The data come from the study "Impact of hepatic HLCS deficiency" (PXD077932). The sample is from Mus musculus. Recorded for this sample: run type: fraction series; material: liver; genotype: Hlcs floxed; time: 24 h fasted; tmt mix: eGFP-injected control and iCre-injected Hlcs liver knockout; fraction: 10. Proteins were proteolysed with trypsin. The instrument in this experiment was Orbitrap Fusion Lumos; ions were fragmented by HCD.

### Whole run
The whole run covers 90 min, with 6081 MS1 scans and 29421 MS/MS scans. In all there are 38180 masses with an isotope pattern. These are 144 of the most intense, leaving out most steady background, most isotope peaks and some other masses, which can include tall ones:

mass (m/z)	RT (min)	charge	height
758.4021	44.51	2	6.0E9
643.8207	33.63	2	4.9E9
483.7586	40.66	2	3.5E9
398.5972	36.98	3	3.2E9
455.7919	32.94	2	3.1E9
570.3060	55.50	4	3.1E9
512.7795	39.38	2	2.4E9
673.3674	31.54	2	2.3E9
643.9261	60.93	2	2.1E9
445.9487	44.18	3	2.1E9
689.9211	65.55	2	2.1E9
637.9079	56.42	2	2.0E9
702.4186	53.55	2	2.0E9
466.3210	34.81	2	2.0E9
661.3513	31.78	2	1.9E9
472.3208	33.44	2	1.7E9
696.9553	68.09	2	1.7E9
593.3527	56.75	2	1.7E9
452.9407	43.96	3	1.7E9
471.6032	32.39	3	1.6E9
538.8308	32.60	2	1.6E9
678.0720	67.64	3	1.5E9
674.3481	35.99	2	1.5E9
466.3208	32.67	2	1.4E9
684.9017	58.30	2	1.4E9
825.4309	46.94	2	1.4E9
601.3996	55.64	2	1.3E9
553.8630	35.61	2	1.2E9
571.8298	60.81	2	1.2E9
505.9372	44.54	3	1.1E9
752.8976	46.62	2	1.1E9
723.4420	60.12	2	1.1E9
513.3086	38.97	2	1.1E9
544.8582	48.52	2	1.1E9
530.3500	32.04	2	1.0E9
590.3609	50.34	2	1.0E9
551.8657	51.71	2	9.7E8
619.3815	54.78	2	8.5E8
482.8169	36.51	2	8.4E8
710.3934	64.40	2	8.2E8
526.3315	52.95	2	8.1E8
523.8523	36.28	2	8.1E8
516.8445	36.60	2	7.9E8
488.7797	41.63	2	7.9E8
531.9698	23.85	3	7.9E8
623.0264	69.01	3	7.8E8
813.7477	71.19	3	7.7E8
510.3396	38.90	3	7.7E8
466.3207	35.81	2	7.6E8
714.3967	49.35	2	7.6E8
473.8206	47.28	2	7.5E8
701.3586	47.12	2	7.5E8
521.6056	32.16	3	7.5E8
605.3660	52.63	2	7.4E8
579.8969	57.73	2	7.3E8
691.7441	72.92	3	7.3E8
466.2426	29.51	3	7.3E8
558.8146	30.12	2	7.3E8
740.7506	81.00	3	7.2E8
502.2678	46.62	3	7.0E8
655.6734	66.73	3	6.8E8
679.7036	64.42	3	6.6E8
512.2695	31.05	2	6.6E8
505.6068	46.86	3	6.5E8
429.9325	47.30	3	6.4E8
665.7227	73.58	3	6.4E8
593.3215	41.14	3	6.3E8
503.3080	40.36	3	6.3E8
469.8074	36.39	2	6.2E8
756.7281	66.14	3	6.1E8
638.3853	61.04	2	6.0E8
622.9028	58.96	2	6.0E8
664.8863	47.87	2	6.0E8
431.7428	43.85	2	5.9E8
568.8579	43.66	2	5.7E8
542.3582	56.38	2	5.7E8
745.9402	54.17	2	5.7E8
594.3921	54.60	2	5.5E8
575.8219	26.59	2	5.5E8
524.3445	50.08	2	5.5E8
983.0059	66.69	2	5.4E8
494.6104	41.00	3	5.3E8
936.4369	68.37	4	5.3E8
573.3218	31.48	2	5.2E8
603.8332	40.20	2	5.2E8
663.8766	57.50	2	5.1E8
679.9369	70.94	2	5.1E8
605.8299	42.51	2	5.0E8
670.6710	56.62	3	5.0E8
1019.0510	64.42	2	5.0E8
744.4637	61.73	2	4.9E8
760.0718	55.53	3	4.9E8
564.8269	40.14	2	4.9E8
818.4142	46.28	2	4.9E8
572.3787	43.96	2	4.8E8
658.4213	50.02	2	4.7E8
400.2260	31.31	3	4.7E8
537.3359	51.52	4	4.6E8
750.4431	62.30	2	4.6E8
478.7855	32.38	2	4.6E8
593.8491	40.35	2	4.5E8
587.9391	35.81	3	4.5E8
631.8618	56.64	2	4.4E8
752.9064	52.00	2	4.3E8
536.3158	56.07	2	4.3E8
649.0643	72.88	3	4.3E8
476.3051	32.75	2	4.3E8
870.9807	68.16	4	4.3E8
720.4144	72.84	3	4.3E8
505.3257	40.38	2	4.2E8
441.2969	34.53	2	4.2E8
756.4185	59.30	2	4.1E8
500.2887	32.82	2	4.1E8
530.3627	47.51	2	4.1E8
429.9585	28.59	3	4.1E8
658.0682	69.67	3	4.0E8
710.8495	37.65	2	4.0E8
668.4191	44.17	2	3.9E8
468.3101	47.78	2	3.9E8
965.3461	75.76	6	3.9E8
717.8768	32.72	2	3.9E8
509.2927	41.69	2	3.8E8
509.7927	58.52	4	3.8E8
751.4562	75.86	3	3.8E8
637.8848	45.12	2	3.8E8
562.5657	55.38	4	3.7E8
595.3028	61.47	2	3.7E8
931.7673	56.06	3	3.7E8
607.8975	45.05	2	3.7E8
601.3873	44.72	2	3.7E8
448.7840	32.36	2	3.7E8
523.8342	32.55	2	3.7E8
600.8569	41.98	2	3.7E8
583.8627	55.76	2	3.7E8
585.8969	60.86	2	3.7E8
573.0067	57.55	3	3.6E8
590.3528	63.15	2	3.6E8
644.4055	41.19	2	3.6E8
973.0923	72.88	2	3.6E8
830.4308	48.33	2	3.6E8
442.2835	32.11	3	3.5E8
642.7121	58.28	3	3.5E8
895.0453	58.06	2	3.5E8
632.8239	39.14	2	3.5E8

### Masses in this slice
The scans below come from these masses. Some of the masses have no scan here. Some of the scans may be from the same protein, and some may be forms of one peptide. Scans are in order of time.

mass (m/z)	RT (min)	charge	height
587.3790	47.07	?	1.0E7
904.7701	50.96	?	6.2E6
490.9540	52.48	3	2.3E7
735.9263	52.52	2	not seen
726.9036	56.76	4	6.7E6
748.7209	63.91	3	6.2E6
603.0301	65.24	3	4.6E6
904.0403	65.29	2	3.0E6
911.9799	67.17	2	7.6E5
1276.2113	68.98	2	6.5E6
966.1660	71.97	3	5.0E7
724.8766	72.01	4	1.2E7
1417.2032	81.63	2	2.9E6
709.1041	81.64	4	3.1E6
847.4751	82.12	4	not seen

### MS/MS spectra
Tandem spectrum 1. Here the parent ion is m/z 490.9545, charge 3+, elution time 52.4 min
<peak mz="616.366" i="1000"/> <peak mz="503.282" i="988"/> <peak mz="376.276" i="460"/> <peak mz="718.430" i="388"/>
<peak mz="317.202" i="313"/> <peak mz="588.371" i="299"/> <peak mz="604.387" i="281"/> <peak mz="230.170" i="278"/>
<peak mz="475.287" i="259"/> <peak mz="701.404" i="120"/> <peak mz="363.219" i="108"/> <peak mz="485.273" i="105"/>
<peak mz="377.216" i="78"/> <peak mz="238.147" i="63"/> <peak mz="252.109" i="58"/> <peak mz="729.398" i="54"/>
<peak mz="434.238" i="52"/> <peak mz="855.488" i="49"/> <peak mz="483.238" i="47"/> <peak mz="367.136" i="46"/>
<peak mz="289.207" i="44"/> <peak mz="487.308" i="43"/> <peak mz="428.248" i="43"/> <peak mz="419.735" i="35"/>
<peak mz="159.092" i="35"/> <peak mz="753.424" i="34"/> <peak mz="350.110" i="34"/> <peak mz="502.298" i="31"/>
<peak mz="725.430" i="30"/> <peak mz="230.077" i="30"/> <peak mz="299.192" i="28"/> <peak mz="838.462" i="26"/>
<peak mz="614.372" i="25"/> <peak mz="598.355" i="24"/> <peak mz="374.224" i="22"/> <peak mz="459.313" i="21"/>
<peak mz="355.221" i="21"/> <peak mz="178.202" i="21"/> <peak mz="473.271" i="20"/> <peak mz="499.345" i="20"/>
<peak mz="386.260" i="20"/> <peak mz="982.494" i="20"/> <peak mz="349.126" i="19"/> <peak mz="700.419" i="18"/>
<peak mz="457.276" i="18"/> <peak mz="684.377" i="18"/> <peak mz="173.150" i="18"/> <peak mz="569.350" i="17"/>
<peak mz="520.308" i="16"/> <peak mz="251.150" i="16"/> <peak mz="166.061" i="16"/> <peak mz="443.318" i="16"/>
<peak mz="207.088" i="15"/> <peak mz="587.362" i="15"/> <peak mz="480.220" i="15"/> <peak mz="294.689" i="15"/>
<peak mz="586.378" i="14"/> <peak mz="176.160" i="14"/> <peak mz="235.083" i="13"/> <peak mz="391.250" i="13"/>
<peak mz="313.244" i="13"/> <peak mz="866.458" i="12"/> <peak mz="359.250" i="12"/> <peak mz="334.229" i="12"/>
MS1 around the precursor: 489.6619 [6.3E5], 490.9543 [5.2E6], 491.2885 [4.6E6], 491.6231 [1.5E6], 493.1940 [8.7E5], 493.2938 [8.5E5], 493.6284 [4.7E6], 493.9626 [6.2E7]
Top hit: [TMT6plex]-SWLHNDLK[TMT6plex] - confident
Protein: NADH-ubiquinone oxidoreductase 75 kDa subunit, mitochondrial (Ndufs1, Q91VD9)
Peak labels: imm(W) 159.09; internal-ND 230.08; whole tag 230.17; internal-LH 251.15; internal-HN 252.11; a1 289.21; b1 317.20; y1-NH3 359.25; internal-HND 367.14; y1 376.28; b4 2+ 377.22; y5-NH3 2+ 419.74; y5 2+ 428.25; b5 2+ 434.24; a2 475.29; internal-LHND 480.22; b6-NH3 2+ 483.24; b2 503.28; y3-H2O 586.38; y3-NH3 587.36; a3 588.37; b3-H2O 598.36; y3 604.39; b3 616.37; y4-H2O 700.42; y4-NH3 701.40; y4 718.43; a4 725.43; b4 753.42; y5-NH3 838.46; y5 855.49; b6 982.49

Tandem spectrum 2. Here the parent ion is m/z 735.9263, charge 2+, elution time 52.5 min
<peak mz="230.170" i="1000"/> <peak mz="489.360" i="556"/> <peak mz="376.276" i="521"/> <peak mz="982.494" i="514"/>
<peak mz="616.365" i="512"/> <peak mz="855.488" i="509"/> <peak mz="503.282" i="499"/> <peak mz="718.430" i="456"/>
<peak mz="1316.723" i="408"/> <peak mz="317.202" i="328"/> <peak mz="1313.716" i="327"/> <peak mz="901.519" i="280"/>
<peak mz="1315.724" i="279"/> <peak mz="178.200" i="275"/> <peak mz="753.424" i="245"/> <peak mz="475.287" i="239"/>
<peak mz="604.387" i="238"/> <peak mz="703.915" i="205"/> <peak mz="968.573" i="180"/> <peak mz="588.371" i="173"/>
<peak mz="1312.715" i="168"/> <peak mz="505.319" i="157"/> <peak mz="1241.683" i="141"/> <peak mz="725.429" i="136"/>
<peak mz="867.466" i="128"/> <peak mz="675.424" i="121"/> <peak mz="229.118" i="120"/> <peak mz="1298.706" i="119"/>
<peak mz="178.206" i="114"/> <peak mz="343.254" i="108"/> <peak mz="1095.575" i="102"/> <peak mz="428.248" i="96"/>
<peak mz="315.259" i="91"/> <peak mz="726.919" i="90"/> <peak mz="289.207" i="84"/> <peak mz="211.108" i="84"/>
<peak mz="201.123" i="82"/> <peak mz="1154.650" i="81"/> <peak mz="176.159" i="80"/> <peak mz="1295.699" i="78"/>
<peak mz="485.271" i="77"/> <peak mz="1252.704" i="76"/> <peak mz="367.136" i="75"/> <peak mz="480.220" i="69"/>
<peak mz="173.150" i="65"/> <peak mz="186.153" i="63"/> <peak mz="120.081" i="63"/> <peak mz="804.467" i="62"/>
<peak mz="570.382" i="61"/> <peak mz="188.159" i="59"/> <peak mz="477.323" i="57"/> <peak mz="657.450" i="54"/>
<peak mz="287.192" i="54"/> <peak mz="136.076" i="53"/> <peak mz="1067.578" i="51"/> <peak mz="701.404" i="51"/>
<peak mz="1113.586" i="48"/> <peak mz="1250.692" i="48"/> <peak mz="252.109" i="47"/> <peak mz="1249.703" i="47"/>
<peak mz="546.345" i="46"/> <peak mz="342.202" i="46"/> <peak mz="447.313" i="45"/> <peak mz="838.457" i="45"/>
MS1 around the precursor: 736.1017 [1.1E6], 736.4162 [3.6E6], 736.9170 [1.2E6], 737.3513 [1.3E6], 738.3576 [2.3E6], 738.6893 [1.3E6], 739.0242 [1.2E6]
Same neutral mass as scan 1, in a different charge state and at about the same time. Recurring here: scan 1's b3, b4, b6, y1, y3, y4, y5 and y5 2+.
Top hit: [TMT6plex]-SWLHNDLK[TMT6plex] - confident
Protein: NADH-ubiquinone oxidoreductase 75 kDa subunit, mitochondrial (Ndufs1, Q91VD9)
Peak labels: internal-DL-CO 201.12; internal-DL 229.12; whole tag 230.17; internal-HN 252.11; a1 289.21; b1 317.20; internal-HND 367.14; y1 376.28; y5 2+ 428.25; a2 475.29; internal-LHND 480.22; b2-H2O 485.27; y2 489.36; b2 503.28; a3 588.37; y3 604.39; b3 616.37; y4-NH3 701.40; y4 718.43; a4 725.43; p-H2O 2+ 726.92; b4 753.42; y5-NH3 838.46; y5 855.49; b5 867.47; y6 968.57; b6 982.49; a7 1067.58; b7 1095.58; y7 1154.65

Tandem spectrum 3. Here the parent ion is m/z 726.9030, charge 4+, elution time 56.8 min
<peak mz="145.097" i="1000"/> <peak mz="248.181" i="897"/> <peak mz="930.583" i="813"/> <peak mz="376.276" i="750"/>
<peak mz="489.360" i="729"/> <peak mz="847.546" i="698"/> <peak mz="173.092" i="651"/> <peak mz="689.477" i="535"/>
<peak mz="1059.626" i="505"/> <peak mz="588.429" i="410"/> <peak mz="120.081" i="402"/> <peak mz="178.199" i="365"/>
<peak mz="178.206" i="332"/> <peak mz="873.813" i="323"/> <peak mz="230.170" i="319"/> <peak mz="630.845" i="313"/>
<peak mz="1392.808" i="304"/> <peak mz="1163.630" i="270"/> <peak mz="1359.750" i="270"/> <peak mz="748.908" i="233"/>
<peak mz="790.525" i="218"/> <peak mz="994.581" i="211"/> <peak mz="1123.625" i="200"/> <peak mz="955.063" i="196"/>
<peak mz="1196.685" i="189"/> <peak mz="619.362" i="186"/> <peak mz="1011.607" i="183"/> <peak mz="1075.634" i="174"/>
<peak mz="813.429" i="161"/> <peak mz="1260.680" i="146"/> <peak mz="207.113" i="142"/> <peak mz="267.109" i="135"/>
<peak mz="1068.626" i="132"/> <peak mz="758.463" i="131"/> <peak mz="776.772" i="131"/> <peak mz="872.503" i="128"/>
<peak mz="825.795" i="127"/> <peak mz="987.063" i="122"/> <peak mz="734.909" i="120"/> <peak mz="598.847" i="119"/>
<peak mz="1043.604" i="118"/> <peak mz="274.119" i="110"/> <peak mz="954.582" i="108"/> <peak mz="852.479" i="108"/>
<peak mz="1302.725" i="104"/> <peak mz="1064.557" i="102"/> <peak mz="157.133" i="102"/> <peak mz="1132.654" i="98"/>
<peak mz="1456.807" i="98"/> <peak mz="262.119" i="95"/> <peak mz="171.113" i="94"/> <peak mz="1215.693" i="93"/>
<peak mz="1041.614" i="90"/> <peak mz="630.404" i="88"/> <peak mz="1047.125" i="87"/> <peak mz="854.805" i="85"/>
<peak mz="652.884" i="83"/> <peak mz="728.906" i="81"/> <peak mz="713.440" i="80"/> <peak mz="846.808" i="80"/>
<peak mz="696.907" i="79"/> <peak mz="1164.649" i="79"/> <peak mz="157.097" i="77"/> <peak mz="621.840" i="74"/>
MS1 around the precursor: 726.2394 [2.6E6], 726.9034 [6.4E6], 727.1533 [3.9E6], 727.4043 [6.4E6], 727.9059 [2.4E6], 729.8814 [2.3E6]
Top hit: [TMT6plex]-TAIGSFNGALSTVPVHEM[Oxidation]GTTVIK[TMT6plex] - fairly confident
Protein: Acetyl-CoA acetyltransferase, cytosolic (Acat2, Q8CAY6)
Peak labels: imm(F) 120.08; whole tag 230.17; y1 376.28; y2 489.36; y3 588.43; y9-CH4SO 2+ 598.85; y9-H2O 2+ 621.84; y9 2+ 630.85; y4 689.48; y11-CH4SO 2+ 696.91; y11 2+ 728.91; y5 790.53; y6 847.55; y7-CH4SO 930.58; y7 994.58; y8-CH4SO 1059.63; y8 1123.63; y9-CH4SO 1196.69; y9 1260.68; y10 1359.75; y11-CH4SO 1392.81; y11 1456.81

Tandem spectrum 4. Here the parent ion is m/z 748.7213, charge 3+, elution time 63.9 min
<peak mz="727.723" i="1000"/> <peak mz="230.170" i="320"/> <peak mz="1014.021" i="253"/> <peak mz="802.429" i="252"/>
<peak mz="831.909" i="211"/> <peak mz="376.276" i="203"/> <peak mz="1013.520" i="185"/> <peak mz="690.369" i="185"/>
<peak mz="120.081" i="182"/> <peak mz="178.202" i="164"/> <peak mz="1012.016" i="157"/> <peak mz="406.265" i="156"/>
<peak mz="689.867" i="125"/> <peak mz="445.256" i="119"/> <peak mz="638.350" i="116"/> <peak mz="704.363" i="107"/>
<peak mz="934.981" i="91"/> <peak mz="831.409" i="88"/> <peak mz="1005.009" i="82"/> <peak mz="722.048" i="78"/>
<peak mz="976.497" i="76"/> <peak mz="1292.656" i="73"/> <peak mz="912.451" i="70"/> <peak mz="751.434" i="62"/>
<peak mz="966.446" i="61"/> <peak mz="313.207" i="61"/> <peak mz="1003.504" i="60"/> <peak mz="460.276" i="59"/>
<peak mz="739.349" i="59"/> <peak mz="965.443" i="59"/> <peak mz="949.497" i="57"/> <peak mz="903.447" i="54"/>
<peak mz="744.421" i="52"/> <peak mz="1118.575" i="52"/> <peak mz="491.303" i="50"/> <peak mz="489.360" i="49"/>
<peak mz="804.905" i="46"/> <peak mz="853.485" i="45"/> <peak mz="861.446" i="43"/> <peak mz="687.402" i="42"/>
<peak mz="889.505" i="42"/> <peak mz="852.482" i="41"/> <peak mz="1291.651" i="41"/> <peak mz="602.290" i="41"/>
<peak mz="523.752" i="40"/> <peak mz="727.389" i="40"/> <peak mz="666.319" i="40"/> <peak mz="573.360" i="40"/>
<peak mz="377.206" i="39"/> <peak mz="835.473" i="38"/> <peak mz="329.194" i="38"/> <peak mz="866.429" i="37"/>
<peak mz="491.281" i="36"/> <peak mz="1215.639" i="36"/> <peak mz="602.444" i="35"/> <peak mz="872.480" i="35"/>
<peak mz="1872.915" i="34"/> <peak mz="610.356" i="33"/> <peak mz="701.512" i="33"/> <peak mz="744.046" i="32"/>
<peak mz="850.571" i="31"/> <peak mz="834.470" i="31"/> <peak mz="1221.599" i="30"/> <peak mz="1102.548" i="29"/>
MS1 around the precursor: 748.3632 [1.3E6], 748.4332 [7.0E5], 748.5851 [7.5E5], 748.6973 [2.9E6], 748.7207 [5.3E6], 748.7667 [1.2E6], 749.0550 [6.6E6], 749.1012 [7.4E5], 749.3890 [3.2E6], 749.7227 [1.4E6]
Top hit: [TMT6plex]-M[Oxidation]FLNDFLNDQNRDK[TMT6plex] - fairly confident
Protein: Hydroxymethylglutaryl-CoA synthase, cytoplasmic (Hmgcs1, Q8JZK9)
Peak labels: imm(F) 120.08; whole tag 230.17; y1 376.28; b1 377.21; y5 2+ 445.26; b2-CH4SO 460.28; y2 491.30; b3-CH4SO 573.36; b4-CH4SO 687.40; y9 2+ 689.87; y9 2+ 13C 690.37; p-CH4SO 3+ 727.39; y4-NH3 744.42; b5-CH4SO 802.43; b5 866.43; y5-NH3 872.48; y5 889.51; b6-CH4SO 949.50; y7 1118.58; b9-CH4SO 1291.65

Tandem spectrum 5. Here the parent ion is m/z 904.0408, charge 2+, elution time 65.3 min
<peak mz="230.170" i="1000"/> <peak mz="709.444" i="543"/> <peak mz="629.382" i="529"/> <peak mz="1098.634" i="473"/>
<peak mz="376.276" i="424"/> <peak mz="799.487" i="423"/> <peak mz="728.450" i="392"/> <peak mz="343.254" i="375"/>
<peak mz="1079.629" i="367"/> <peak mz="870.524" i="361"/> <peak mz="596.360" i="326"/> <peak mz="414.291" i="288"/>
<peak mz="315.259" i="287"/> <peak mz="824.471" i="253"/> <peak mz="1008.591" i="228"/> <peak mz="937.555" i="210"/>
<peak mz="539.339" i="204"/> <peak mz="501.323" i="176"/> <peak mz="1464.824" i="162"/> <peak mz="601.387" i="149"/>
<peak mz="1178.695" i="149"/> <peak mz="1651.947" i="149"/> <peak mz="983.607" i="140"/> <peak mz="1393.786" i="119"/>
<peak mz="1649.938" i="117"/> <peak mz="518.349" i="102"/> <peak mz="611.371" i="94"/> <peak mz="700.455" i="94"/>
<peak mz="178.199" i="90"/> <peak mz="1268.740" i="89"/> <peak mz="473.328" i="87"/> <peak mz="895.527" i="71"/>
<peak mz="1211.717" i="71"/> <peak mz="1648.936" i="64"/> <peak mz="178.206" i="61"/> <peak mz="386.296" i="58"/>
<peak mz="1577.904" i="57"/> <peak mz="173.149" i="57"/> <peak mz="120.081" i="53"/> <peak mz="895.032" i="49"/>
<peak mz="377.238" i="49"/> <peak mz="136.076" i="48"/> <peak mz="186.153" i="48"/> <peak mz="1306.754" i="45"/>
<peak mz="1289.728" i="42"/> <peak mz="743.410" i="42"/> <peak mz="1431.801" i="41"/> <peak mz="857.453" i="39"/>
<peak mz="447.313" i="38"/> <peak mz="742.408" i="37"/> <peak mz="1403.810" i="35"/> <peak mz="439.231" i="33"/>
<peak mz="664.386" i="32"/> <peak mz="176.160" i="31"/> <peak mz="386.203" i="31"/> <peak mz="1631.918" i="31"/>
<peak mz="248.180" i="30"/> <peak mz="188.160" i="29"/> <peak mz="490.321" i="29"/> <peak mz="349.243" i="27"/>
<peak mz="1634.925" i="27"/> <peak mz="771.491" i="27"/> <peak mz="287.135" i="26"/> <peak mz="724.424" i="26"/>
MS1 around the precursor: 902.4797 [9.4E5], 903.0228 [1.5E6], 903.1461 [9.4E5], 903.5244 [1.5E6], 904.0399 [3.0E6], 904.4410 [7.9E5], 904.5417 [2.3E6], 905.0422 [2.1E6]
Top hit: [TMT6plex]-IASQVAALDLGYK[TMT6plex] - confident
Protein: NADH-ubiquinone oxidoreductase 75 kDa subunit, mitochondrial (Ndufs1, Q91VD9)
Peak labels: imm(Y) 136.08; whole tag 230.17; internal-ASQ 287.14; a1 315.26; b1 343.25; y1 376.28; internal-ASQV 386.20; a2 386.30; b2 414.29; a3 473.33; b3 501.32; y2 539.34; y3 596.36; a4 601.39; b4-H2O 611.37; b4 629.38; a5 700.46; y4 709.44; b5 728.45; a6 771.49; b6 799.49; y5 824.47; b7 870.52; p-H2O 2+ 895.03; p-NH3 2+ 895.53; y6 937.56; b8 983.61; y7 1008.59; y8 1079.63; b9 1098.63; y9 1178.70; b10 1211.72; b11 1268.74; y10-NH3 1289.73; y10 1306.75; y11 1393.79; a12 1403.81; b12 1431.80; y12 1464.82

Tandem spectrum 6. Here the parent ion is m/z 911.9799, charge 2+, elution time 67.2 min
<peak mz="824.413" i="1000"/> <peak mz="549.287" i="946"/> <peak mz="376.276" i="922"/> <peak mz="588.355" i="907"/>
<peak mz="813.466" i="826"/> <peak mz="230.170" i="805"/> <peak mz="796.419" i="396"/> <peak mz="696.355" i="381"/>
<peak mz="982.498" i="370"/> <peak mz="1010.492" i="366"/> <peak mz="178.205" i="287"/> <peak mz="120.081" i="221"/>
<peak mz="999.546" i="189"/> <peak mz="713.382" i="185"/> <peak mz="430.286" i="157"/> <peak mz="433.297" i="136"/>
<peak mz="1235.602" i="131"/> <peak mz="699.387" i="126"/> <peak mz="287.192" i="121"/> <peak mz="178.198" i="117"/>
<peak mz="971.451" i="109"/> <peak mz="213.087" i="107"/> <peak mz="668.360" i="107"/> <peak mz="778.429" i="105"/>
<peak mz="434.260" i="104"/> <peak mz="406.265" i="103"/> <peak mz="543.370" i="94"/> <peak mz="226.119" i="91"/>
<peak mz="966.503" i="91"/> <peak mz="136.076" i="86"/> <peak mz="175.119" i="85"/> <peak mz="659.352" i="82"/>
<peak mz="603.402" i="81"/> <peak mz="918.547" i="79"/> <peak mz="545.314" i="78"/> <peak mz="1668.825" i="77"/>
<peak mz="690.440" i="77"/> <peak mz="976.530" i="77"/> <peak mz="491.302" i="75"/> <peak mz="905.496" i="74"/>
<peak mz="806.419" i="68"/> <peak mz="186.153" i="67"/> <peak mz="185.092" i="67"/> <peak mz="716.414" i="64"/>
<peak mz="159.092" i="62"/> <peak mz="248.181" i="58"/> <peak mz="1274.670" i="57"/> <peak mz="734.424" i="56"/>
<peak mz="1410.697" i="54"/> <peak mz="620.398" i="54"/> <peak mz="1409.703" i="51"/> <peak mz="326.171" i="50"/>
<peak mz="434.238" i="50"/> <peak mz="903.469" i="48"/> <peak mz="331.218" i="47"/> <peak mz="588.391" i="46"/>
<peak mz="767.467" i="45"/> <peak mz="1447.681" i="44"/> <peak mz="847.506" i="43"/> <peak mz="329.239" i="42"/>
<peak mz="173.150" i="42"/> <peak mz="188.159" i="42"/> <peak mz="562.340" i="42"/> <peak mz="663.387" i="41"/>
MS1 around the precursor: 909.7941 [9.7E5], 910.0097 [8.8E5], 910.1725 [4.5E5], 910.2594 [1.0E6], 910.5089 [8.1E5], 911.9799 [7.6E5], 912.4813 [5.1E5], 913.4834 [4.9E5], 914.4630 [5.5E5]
Top hit: [TMT6plex]-GFDFQWPQPDK[TMT6plex] - confident
Protein: Regulator of nonsense transcripts 1 (Upf1, Q9EPU0)
Peak labels: imm(F) 120.08; imm(W) 159.09; internal-PD-CO 185.09; internal-PD 213.09; internal-PQ 226.12; whole tag 230.17; b1 287.19; y1 376.28; a2 406.27; b2 434.26; y2 491.30; b3 549.29; y3 588.36; a4 668.36; b4 696.36; y4-NH3 699.39; y4 716.41; a5 796.42; y5 813.47; b5 824.41; p-NH3 2+ 903.47; a6 982.50; y6 999.55; b6 1010.49; b8 1235.60; y8 1274.67; b10 1447.68

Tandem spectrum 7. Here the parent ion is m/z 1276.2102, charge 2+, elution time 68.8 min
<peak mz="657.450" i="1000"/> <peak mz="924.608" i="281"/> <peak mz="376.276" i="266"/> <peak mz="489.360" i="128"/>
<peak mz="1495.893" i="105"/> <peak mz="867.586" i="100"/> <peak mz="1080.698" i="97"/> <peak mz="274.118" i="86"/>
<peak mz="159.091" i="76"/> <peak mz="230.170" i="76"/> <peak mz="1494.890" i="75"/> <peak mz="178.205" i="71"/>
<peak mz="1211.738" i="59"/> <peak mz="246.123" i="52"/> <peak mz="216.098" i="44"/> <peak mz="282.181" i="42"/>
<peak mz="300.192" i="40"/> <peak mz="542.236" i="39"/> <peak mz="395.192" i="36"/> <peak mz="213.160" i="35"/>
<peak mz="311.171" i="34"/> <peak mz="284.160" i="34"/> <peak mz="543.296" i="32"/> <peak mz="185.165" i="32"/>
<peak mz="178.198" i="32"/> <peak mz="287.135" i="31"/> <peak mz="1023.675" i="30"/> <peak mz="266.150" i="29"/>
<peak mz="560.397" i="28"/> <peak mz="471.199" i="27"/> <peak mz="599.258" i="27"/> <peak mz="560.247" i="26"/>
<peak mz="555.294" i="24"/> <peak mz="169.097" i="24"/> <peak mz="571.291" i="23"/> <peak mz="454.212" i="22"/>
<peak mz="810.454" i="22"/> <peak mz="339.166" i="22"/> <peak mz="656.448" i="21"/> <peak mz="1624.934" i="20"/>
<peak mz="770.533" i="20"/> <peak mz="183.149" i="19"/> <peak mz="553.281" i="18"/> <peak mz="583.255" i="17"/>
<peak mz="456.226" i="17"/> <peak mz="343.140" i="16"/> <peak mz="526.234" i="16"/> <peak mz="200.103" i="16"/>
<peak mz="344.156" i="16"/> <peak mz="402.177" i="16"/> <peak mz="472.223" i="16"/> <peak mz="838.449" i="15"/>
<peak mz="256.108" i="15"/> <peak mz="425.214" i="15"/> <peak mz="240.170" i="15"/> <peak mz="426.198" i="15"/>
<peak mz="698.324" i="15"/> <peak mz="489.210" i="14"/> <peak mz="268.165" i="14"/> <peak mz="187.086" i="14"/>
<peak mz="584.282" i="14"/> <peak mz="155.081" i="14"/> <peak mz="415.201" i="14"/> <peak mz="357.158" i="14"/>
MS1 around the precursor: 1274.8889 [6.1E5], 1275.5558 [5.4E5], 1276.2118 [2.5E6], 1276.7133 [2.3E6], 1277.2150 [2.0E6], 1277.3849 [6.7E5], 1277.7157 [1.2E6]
Top hit: IVSWSQAGVEPSVMGVGPIPAIK[TMT6plex] - confident
Protein: Acetyl-CoA acetyltransferase, cytosolic (Acat2, Q8CAY6)
Peak labels: internal-GP 155.08; imm(W) 159.09; internal-PA 169.10; a2 185.17; internal-QA 200.10; b2 213.16; internal-SQ 216.10; whole tag 230.17; internal-SW-CO 246.12; internal-SW-H2O 256.11; internal-PSV-H2O 266.15; internal-GPI 268.17; internal-SW 274.12; b3-H2O 282.18; internal-PSV 284.16; internal-SQA 287.14; b3 300.19; internal-GVGP 311.17; internal-SQAG 344.16; y1 376.28; internal-WSQ 402.18; internal-PSVM 415.20; internal-PSVMG 472.22; internal-SWSQ 489.21; y2 489.36; b5-H2O 555.29; y3 560.40; internal-PSVMGV 571.29; y4 657.45; y5 770.53; y6 867.59; y7 924.61; y8 1023.68; y9 1080.70; y10 1211.74; y13 1494.89; y13 13C 1495.89

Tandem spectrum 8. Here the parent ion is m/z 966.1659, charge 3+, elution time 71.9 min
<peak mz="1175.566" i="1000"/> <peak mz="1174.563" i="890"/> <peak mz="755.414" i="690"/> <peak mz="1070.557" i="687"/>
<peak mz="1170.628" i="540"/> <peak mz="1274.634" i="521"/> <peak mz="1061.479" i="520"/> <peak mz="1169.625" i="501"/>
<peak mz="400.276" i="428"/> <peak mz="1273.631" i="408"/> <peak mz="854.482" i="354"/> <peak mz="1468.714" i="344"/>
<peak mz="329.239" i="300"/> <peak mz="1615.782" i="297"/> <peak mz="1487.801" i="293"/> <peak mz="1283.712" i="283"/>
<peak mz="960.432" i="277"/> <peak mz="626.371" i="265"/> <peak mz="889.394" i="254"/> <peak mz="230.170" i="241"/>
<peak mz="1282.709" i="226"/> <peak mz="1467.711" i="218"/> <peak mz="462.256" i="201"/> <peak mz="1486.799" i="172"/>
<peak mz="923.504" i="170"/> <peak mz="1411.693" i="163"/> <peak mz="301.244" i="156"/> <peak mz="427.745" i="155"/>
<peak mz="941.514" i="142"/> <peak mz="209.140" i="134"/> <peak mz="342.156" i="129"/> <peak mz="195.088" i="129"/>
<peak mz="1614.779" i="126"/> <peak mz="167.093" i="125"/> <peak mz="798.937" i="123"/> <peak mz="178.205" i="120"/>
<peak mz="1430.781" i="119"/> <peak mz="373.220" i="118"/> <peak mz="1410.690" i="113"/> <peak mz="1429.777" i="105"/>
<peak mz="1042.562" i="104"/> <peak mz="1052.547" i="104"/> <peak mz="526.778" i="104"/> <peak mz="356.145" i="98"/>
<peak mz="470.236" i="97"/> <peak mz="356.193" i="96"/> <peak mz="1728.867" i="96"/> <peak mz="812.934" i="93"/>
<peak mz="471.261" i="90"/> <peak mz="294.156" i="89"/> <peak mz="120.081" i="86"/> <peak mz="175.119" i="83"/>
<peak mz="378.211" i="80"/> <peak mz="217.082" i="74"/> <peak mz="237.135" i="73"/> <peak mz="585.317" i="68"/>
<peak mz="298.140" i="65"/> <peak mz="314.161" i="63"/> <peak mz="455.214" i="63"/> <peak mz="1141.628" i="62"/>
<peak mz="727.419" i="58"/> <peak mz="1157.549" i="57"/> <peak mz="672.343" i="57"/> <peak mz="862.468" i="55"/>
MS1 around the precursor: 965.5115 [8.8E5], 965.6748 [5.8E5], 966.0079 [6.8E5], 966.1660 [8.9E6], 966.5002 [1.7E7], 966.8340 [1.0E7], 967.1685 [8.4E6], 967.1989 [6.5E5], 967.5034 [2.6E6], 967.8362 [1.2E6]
Top hit: [TMT6plex]-VAPEEVSEVIFGHVLTAGC[Carbamidomethyl]GQNPTR - confident
Protein: Acetyl-CoA acetyltransferase, cytosolic (Acat2, Q8CAY6)
Peak labels: imm(F) 120.08; internal-GH-CO 167.09; y1 175.12; internal-GH 195.09; internal-HV-CO 209.14; internal-SE 217.08; whole tag 230.17; internal-HV 237.14; internal-GHV 294.16; internal-APE 298.14; a1 301.24; b1 329.24; internal-FGH 342.16; internal-PEE 356.15; y3-NH3 356.19; y3 373.22; b2 400.28; internal-PEEV 455.21; y4-NH3 470.24; b4 626.37; y6 672.34; a5 727.42; b5 755.41; b6 854.48; y8 889.39; b7-H2O 923.50; b7 941.51; y9 960.43; a8 1042.56; b8-H2O 1052.55; y10 1061.48; b8 1070.56; a9 1141.63; b9 1169.63; b9 13C 1170.63; y11 1174.56; y11 13C 1175.57; y12 1273.63; y12 13C 1274.63; b10 1282.71; b10 13C 1283.71; y13 1410.69; y13 13C 1411.69; b11 1429.78; b11 13C 1430.78; y14 1467.71; y14 13C 1468.71; b12 1486.80; b12 13C 1487.80; y15 1614.78

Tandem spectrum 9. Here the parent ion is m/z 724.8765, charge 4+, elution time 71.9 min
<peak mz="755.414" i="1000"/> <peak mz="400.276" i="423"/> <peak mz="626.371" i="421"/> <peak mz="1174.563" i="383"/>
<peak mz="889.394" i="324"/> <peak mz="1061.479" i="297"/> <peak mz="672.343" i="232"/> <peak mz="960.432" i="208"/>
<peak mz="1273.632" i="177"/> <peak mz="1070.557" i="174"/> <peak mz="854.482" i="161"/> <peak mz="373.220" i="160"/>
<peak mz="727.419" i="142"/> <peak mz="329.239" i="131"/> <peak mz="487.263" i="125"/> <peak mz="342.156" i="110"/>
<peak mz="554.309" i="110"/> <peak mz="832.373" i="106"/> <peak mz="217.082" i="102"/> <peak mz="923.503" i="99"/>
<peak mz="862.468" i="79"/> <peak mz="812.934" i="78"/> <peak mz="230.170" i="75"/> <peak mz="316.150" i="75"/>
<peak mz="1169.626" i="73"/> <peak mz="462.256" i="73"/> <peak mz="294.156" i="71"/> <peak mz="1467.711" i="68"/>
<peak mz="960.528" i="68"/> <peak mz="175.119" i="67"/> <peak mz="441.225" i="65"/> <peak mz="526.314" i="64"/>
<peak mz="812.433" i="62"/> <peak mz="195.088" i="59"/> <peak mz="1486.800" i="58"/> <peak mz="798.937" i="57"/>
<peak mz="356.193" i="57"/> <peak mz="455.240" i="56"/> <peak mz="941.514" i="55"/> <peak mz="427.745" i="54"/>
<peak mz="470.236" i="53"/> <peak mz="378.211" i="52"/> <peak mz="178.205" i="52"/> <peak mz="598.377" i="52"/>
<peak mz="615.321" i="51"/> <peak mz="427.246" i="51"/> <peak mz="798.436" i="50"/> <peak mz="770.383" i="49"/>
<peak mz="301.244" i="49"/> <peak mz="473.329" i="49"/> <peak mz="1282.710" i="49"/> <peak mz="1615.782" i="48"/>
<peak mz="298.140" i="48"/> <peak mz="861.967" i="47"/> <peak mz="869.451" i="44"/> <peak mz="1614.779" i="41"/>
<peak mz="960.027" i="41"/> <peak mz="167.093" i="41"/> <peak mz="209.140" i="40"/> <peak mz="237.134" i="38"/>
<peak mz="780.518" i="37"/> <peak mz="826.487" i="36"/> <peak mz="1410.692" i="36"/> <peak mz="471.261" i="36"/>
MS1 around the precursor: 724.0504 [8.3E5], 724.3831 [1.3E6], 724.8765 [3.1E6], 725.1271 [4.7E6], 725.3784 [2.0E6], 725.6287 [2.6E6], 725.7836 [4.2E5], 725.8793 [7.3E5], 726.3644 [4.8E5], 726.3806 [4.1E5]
The same neutral mass as scan 8, at another charge and at about the same time. Shared peaks include scan 8's y8, y9, y10, y11, y12, y13, y14 and y15.
Top hit: [TMT6plex]-VAPEEVSEVIFGHVLTAGC[Carbamidomethyl]GQNPTR - confident
Protein: Acetyl-CoA acetyltransferase, cytosolic (Acat2, Q8CAY6)
Peak labels: internal-GH-CO 167.09; y1 175.12; internal-GH 195.09; internal-HV-CO 209.14; internal-SE 217.08; whole tag 230.17; internal-HV 237.13; internal-GHV 294.16; internal-APE 298.14; a1 301.24; internal-EVS 316.15; b1 329.24; internal-FGH 342.16; y3-NH3 356.19; y3 373.22; b2 400.28; internal-FGHV 441.23; internal-IFGH 455.24; y4-NH3 470.24; y4 487.26; a4 598.38; y5 615.32; b4 626.37; y6 672.34; a5 727.42; b5 755.41; b13 2+ 812.43; b13 2+ 13C 812.93; a6 826.49; y7 832.37; b6 854.48; b14 2+ 861.97; b14 2+ 13C 862.47; y8 889.39; b7-H2O 923.50; b7 941.51; b16-H2O 2+ 960.03; y9 960.43; b16-H2O 2+ 13C 960.53; y10 1061.48; b8 1070.56; b9 1169.63; y11 1174.56; y12 1273.63; b10 1282.71; y13 1410.69; y14 1467.71; b12 1486.80; y15 1614.78; y15 13C 1615.78

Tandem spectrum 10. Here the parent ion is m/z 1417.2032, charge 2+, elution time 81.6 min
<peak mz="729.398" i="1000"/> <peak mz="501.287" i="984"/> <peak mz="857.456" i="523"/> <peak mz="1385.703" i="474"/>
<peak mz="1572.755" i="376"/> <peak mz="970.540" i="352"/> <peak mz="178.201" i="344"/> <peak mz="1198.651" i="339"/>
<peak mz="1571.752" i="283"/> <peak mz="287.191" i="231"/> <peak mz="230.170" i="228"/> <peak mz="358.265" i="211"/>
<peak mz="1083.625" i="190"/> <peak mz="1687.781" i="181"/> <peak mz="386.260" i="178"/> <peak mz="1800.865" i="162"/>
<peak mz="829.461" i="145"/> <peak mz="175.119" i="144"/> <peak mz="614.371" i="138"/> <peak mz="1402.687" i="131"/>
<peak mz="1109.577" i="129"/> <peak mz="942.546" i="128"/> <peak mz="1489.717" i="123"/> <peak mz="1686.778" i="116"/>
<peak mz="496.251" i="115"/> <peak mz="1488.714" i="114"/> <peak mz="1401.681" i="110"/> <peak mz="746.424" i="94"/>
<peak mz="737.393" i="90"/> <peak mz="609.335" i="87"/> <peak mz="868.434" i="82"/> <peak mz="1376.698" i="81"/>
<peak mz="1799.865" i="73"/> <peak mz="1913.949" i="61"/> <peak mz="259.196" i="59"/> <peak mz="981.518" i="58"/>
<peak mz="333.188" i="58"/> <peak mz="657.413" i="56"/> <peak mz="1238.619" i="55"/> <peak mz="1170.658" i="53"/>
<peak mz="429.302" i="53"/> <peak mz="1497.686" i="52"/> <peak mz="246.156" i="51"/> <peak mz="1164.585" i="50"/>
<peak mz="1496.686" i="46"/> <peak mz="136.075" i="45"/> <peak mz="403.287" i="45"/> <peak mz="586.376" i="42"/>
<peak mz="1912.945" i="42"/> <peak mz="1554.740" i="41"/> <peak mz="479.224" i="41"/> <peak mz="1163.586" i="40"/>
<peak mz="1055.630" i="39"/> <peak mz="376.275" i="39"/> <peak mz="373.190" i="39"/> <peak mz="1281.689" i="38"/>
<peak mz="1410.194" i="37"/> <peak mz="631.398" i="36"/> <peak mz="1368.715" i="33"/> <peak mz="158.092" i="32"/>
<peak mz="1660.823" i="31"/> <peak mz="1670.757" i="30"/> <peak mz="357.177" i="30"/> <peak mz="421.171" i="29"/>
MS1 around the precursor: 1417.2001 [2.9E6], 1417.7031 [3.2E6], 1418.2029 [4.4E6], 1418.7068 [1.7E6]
Top hit: [TMT6plex]-GVDLDQLLDM[Oxidation]SYEQLMQLYSAR - confident
Protein: Small ribosomal subunit protein uS19 (Rps15, P62843)
Peak labels: imm(Y) 136.08; y1-NH3 158.09; y1 175.12; whole tag 230.17; y2 246.16; a1 259.20; b1 287.19; y3 333.19; internal-LDQ 357.18; a2 358.27; internal-QLM 373.19; b2 386.26; internal-YEQ 421.17; y4-NH3 479.22; y4 496.25; b3 501.29; a4 586.38; y5 609.34; b4 614.37; b5 729.40; y6 737.39; a6 829.46; b6 857.46; y7 868.43; a7 942.55; b7 970.54; y8 981.52; a8 1055.63; b8 1083.63; y9 1109.58; a9 1170.66; b9 1198.65; y10 1238.62; b10-CH4SO 1281.69; b11-CH4SO 1368.72; y11 1401.68; y11 13C 1402.69; y12 1488.71; y12 13C 1489.72; y13-CH4SO 1571.75; y13-CH4SO 13C 1572.76; b13-CH4SO 1660.82; y14-CH4SO 1686.78; y14-CH4SO 13C 1687.78; y15-CH4SO 1799.87; y16-CH4SO 1912.95; y16-CH4SO 13C 1913.95

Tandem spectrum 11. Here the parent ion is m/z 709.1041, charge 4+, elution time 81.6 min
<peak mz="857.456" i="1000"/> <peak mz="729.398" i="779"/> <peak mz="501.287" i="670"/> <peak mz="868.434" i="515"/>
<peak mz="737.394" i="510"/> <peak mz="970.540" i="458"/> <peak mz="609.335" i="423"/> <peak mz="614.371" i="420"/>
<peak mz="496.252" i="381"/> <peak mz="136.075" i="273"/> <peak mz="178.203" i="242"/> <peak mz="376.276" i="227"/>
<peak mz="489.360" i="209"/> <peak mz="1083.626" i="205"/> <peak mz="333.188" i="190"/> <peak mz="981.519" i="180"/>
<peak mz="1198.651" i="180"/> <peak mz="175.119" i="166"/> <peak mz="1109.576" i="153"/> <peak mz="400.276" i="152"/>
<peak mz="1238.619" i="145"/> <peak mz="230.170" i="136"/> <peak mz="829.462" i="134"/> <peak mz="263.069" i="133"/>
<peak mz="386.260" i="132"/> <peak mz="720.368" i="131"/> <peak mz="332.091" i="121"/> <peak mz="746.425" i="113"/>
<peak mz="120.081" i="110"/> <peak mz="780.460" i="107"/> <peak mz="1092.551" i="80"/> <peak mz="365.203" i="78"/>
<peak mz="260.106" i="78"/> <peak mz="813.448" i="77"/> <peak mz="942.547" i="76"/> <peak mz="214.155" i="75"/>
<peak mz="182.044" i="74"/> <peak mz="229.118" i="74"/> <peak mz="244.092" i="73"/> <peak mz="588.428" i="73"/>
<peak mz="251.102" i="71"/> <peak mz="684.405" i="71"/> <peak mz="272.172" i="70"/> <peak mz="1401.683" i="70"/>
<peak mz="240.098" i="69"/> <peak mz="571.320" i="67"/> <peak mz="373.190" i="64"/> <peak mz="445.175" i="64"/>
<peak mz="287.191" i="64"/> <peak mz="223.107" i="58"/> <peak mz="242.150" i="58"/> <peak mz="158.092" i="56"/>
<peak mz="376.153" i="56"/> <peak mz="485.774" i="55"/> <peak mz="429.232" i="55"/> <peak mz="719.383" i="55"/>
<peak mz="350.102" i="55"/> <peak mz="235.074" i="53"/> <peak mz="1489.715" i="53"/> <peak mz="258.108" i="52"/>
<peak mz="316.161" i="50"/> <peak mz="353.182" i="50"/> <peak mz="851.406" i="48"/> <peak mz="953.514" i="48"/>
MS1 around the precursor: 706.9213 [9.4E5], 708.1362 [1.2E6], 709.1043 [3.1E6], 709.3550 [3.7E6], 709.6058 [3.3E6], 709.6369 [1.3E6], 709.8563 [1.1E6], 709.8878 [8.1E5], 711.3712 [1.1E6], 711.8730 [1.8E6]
The same neutral mass as scan 10, in a different charge state and at about the same time. The peaks in common include that scan's y4, y5, y6, y7, y8, y9, y10 and y11.
Top hit: [TMT6plex]-GVDLDQLLDM[Oxidation]SYEQLMQLYSAR - confident
Protein: Small ribosomal subunit protein uS19 (Rps15, P62843)
Peak labels: imm(Y) 136.08; y1-NH3 158.09; y1 175.12; internal-QL-CO 214.16; internal-SY-CO 223.11; internal-DL 229.12; whole tag 230.17; internal-M[Oxidation]S 235.07; internal-EQ-H2O 240.10; internal-QL 242.15; internal-DQ 244.09; internal-SY 251.10; internal-EQ 258.11; internal-MQ 260.11; internal-DM[Oxidation] 263.07; b1 287.19; y3-NH3 316.16; internal-DM[Oxidation]S-H2O 332.09; y3 333.19; internal-DM[Oxidation]S 350.10; internal-QLM 373.19; internal-LDM[Oxidation] 376.15; b2 386.26; y4 496.25; b3 501.29; y5 609.34; b4 614.37; y6-H2O 719.38; y6-NH3 720.37; b5 729.40; y6 737.39; a6 829.46; y7-NH3 851.41; b6 857.46; y7 868.43; a7 942.55; b7-NH3 953.51; b7 970.54; y8 981.52; b8 1083.63; y9-NH3 1092.55; y9 1109.58; b9 1198.65; y10 1238.62; y11 1401.68

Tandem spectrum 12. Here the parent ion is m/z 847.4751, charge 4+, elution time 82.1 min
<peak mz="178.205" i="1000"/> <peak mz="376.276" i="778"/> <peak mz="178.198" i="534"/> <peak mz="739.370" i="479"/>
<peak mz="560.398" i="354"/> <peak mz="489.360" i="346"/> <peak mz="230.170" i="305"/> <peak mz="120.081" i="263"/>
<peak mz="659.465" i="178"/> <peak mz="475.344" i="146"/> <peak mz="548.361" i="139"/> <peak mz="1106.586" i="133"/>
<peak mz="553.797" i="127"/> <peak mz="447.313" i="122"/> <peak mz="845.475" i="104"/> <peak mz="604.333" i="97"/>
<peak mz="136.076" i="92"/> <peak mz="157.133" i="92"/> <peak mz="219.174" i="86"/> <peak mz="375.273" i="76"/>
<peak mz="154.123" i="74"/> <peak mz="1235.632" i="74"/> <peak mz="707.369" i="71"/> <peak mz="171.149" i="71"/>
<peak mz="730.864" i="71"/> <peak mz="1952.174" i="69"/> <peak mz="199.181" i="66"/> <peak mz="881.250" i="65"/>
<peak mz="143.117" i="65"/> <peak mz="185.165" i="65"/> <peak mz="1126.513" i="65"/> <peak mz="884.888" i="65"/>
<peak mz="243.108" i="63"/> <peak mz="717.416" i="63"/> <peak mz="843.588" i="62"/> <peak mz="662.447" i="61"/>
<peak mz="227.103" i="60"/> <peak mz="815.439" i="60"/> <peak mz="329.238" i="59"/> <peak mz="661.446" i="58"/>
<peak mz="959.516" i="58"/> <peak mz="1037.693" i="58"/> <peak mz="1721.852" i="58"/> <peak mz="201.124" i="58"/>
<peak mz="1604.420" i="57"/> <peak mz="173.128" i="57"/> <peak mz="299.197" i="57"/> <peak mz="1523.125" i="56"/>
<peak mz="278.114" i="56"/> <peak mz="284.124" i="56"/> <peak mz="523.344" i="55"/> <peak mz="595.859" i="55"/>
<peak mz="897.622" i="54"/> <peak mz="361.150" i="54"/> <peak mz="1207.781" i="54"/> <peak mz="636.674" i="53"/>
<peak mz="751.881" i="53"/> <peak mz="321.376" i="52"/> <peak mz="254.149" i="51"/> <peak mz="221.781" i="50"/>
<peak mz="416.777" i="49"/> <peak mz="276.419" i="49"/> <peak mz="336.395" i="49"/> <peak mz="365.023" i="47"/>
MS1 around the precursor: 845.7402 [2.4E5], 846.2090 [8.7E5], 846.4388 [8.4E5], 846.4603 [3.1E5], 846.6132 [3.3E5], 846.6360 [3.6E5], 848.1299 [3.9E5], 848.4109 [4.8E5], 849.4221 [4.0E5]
Top hit: [TMT6plex]-VAGM[Oxidation]LQNFEGNAVAAIAGGLVDAEALVALK[TMT6plex] - fairly confident
Protein: NADH-ubiquinone oxidoreductase 75 kDa subunit, mitochondrial (Ndufs1, Q91VD9)
Peak labels: imm(F) 120.08; whole tag 230.17; internal-GNA 243.11; b1 329.24; y1 376.28; y2 489.36; y3 560.40; b4 604.33; y4 659.47; b5 717.42; y6 843.59; b6 845.48; b7 959.52; b8 1106.59; b9 1235.63

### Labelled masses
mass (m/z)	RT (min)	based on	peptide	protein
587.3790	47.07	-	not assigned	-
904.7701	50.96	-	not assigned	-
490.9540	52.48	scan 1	[TMT6plex]-SWLHNDLK[TMT6plex]	Ndufs1
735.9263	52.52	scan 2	[TMT6plex]-SWLHNDLK[TMT6plex]	Ndufs1
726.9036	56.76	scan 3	[TMT6plex]-TAIGSFNGALSTVPVHEM[Oxidation]GTTVIK[TMT6plex]	Acat2
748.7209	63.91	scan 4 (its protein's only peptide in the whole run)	[TMT6plex]-M[Oxidation]FLNDFLNDQNRDK[TMT6plex]	Hmgcs1 (rests on one peptide)
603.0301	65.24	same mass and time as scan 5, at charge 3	[TMT6plex]-IASQVAALDLGYK[TMT6plex]	Ndufs1
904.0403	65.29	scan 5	[TMT6plex]-IASQVAALDLGYK[TMT6plex]	Ndufs1
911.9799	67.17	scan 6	[TMT6plex]-GFDFQWPQPDK[TMT6plex]	Upf1
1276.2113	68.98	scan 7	IVSWSQAGVEPSVMGVGPIPAIK[TMT6plex]	Acat2
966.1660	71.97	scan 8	[TMT6plex]-VAPEEVSEVIFGHVLTAGC[Carbamidomethyl]GQNPTR	Acat2
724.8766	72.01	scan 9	[TMT6plex]-VAPEEVSEVIFGHVLTAGC[Carbamidomethyl]GQNPTR	Acat2
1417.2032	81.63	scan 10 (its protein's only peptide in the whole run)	[TMT6plex]-GVDLDQLLDM[Oxidation]SYEQLMQLYSAR	Rps15 (rests on one peptide)
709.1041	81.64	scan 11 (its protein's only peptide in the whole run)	[TMT6plex]-GVDLDQLLDM[Oxidation]SYEQLMQLYSAR	Rps15 (rests on one peptide)
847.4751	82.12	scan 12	[TMT6plex]-VAGM[Oxidation]LQNFEGNAVAAIAGGLVDAEALVALK[TMT6plex]	Ndufs1

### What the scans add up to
- Scans 1, 2, 5 and 12: 3 peptides of NADH-ubiquinone oxidoreductase 75 kDa subunit, mitochondrial (Ndufs1, Q91VD9). These scans cover residues 326-355, 421-428 and 519-531 of its 727 residues.
- Scans 3, 7, 8 and 9: 3 peptides of Acetyl-CoA acetyltransferase, cytosolic (Acat2, Q8CAY6). These scans cover residues 16-39, 47-71 and 280-302 of its 397 residues.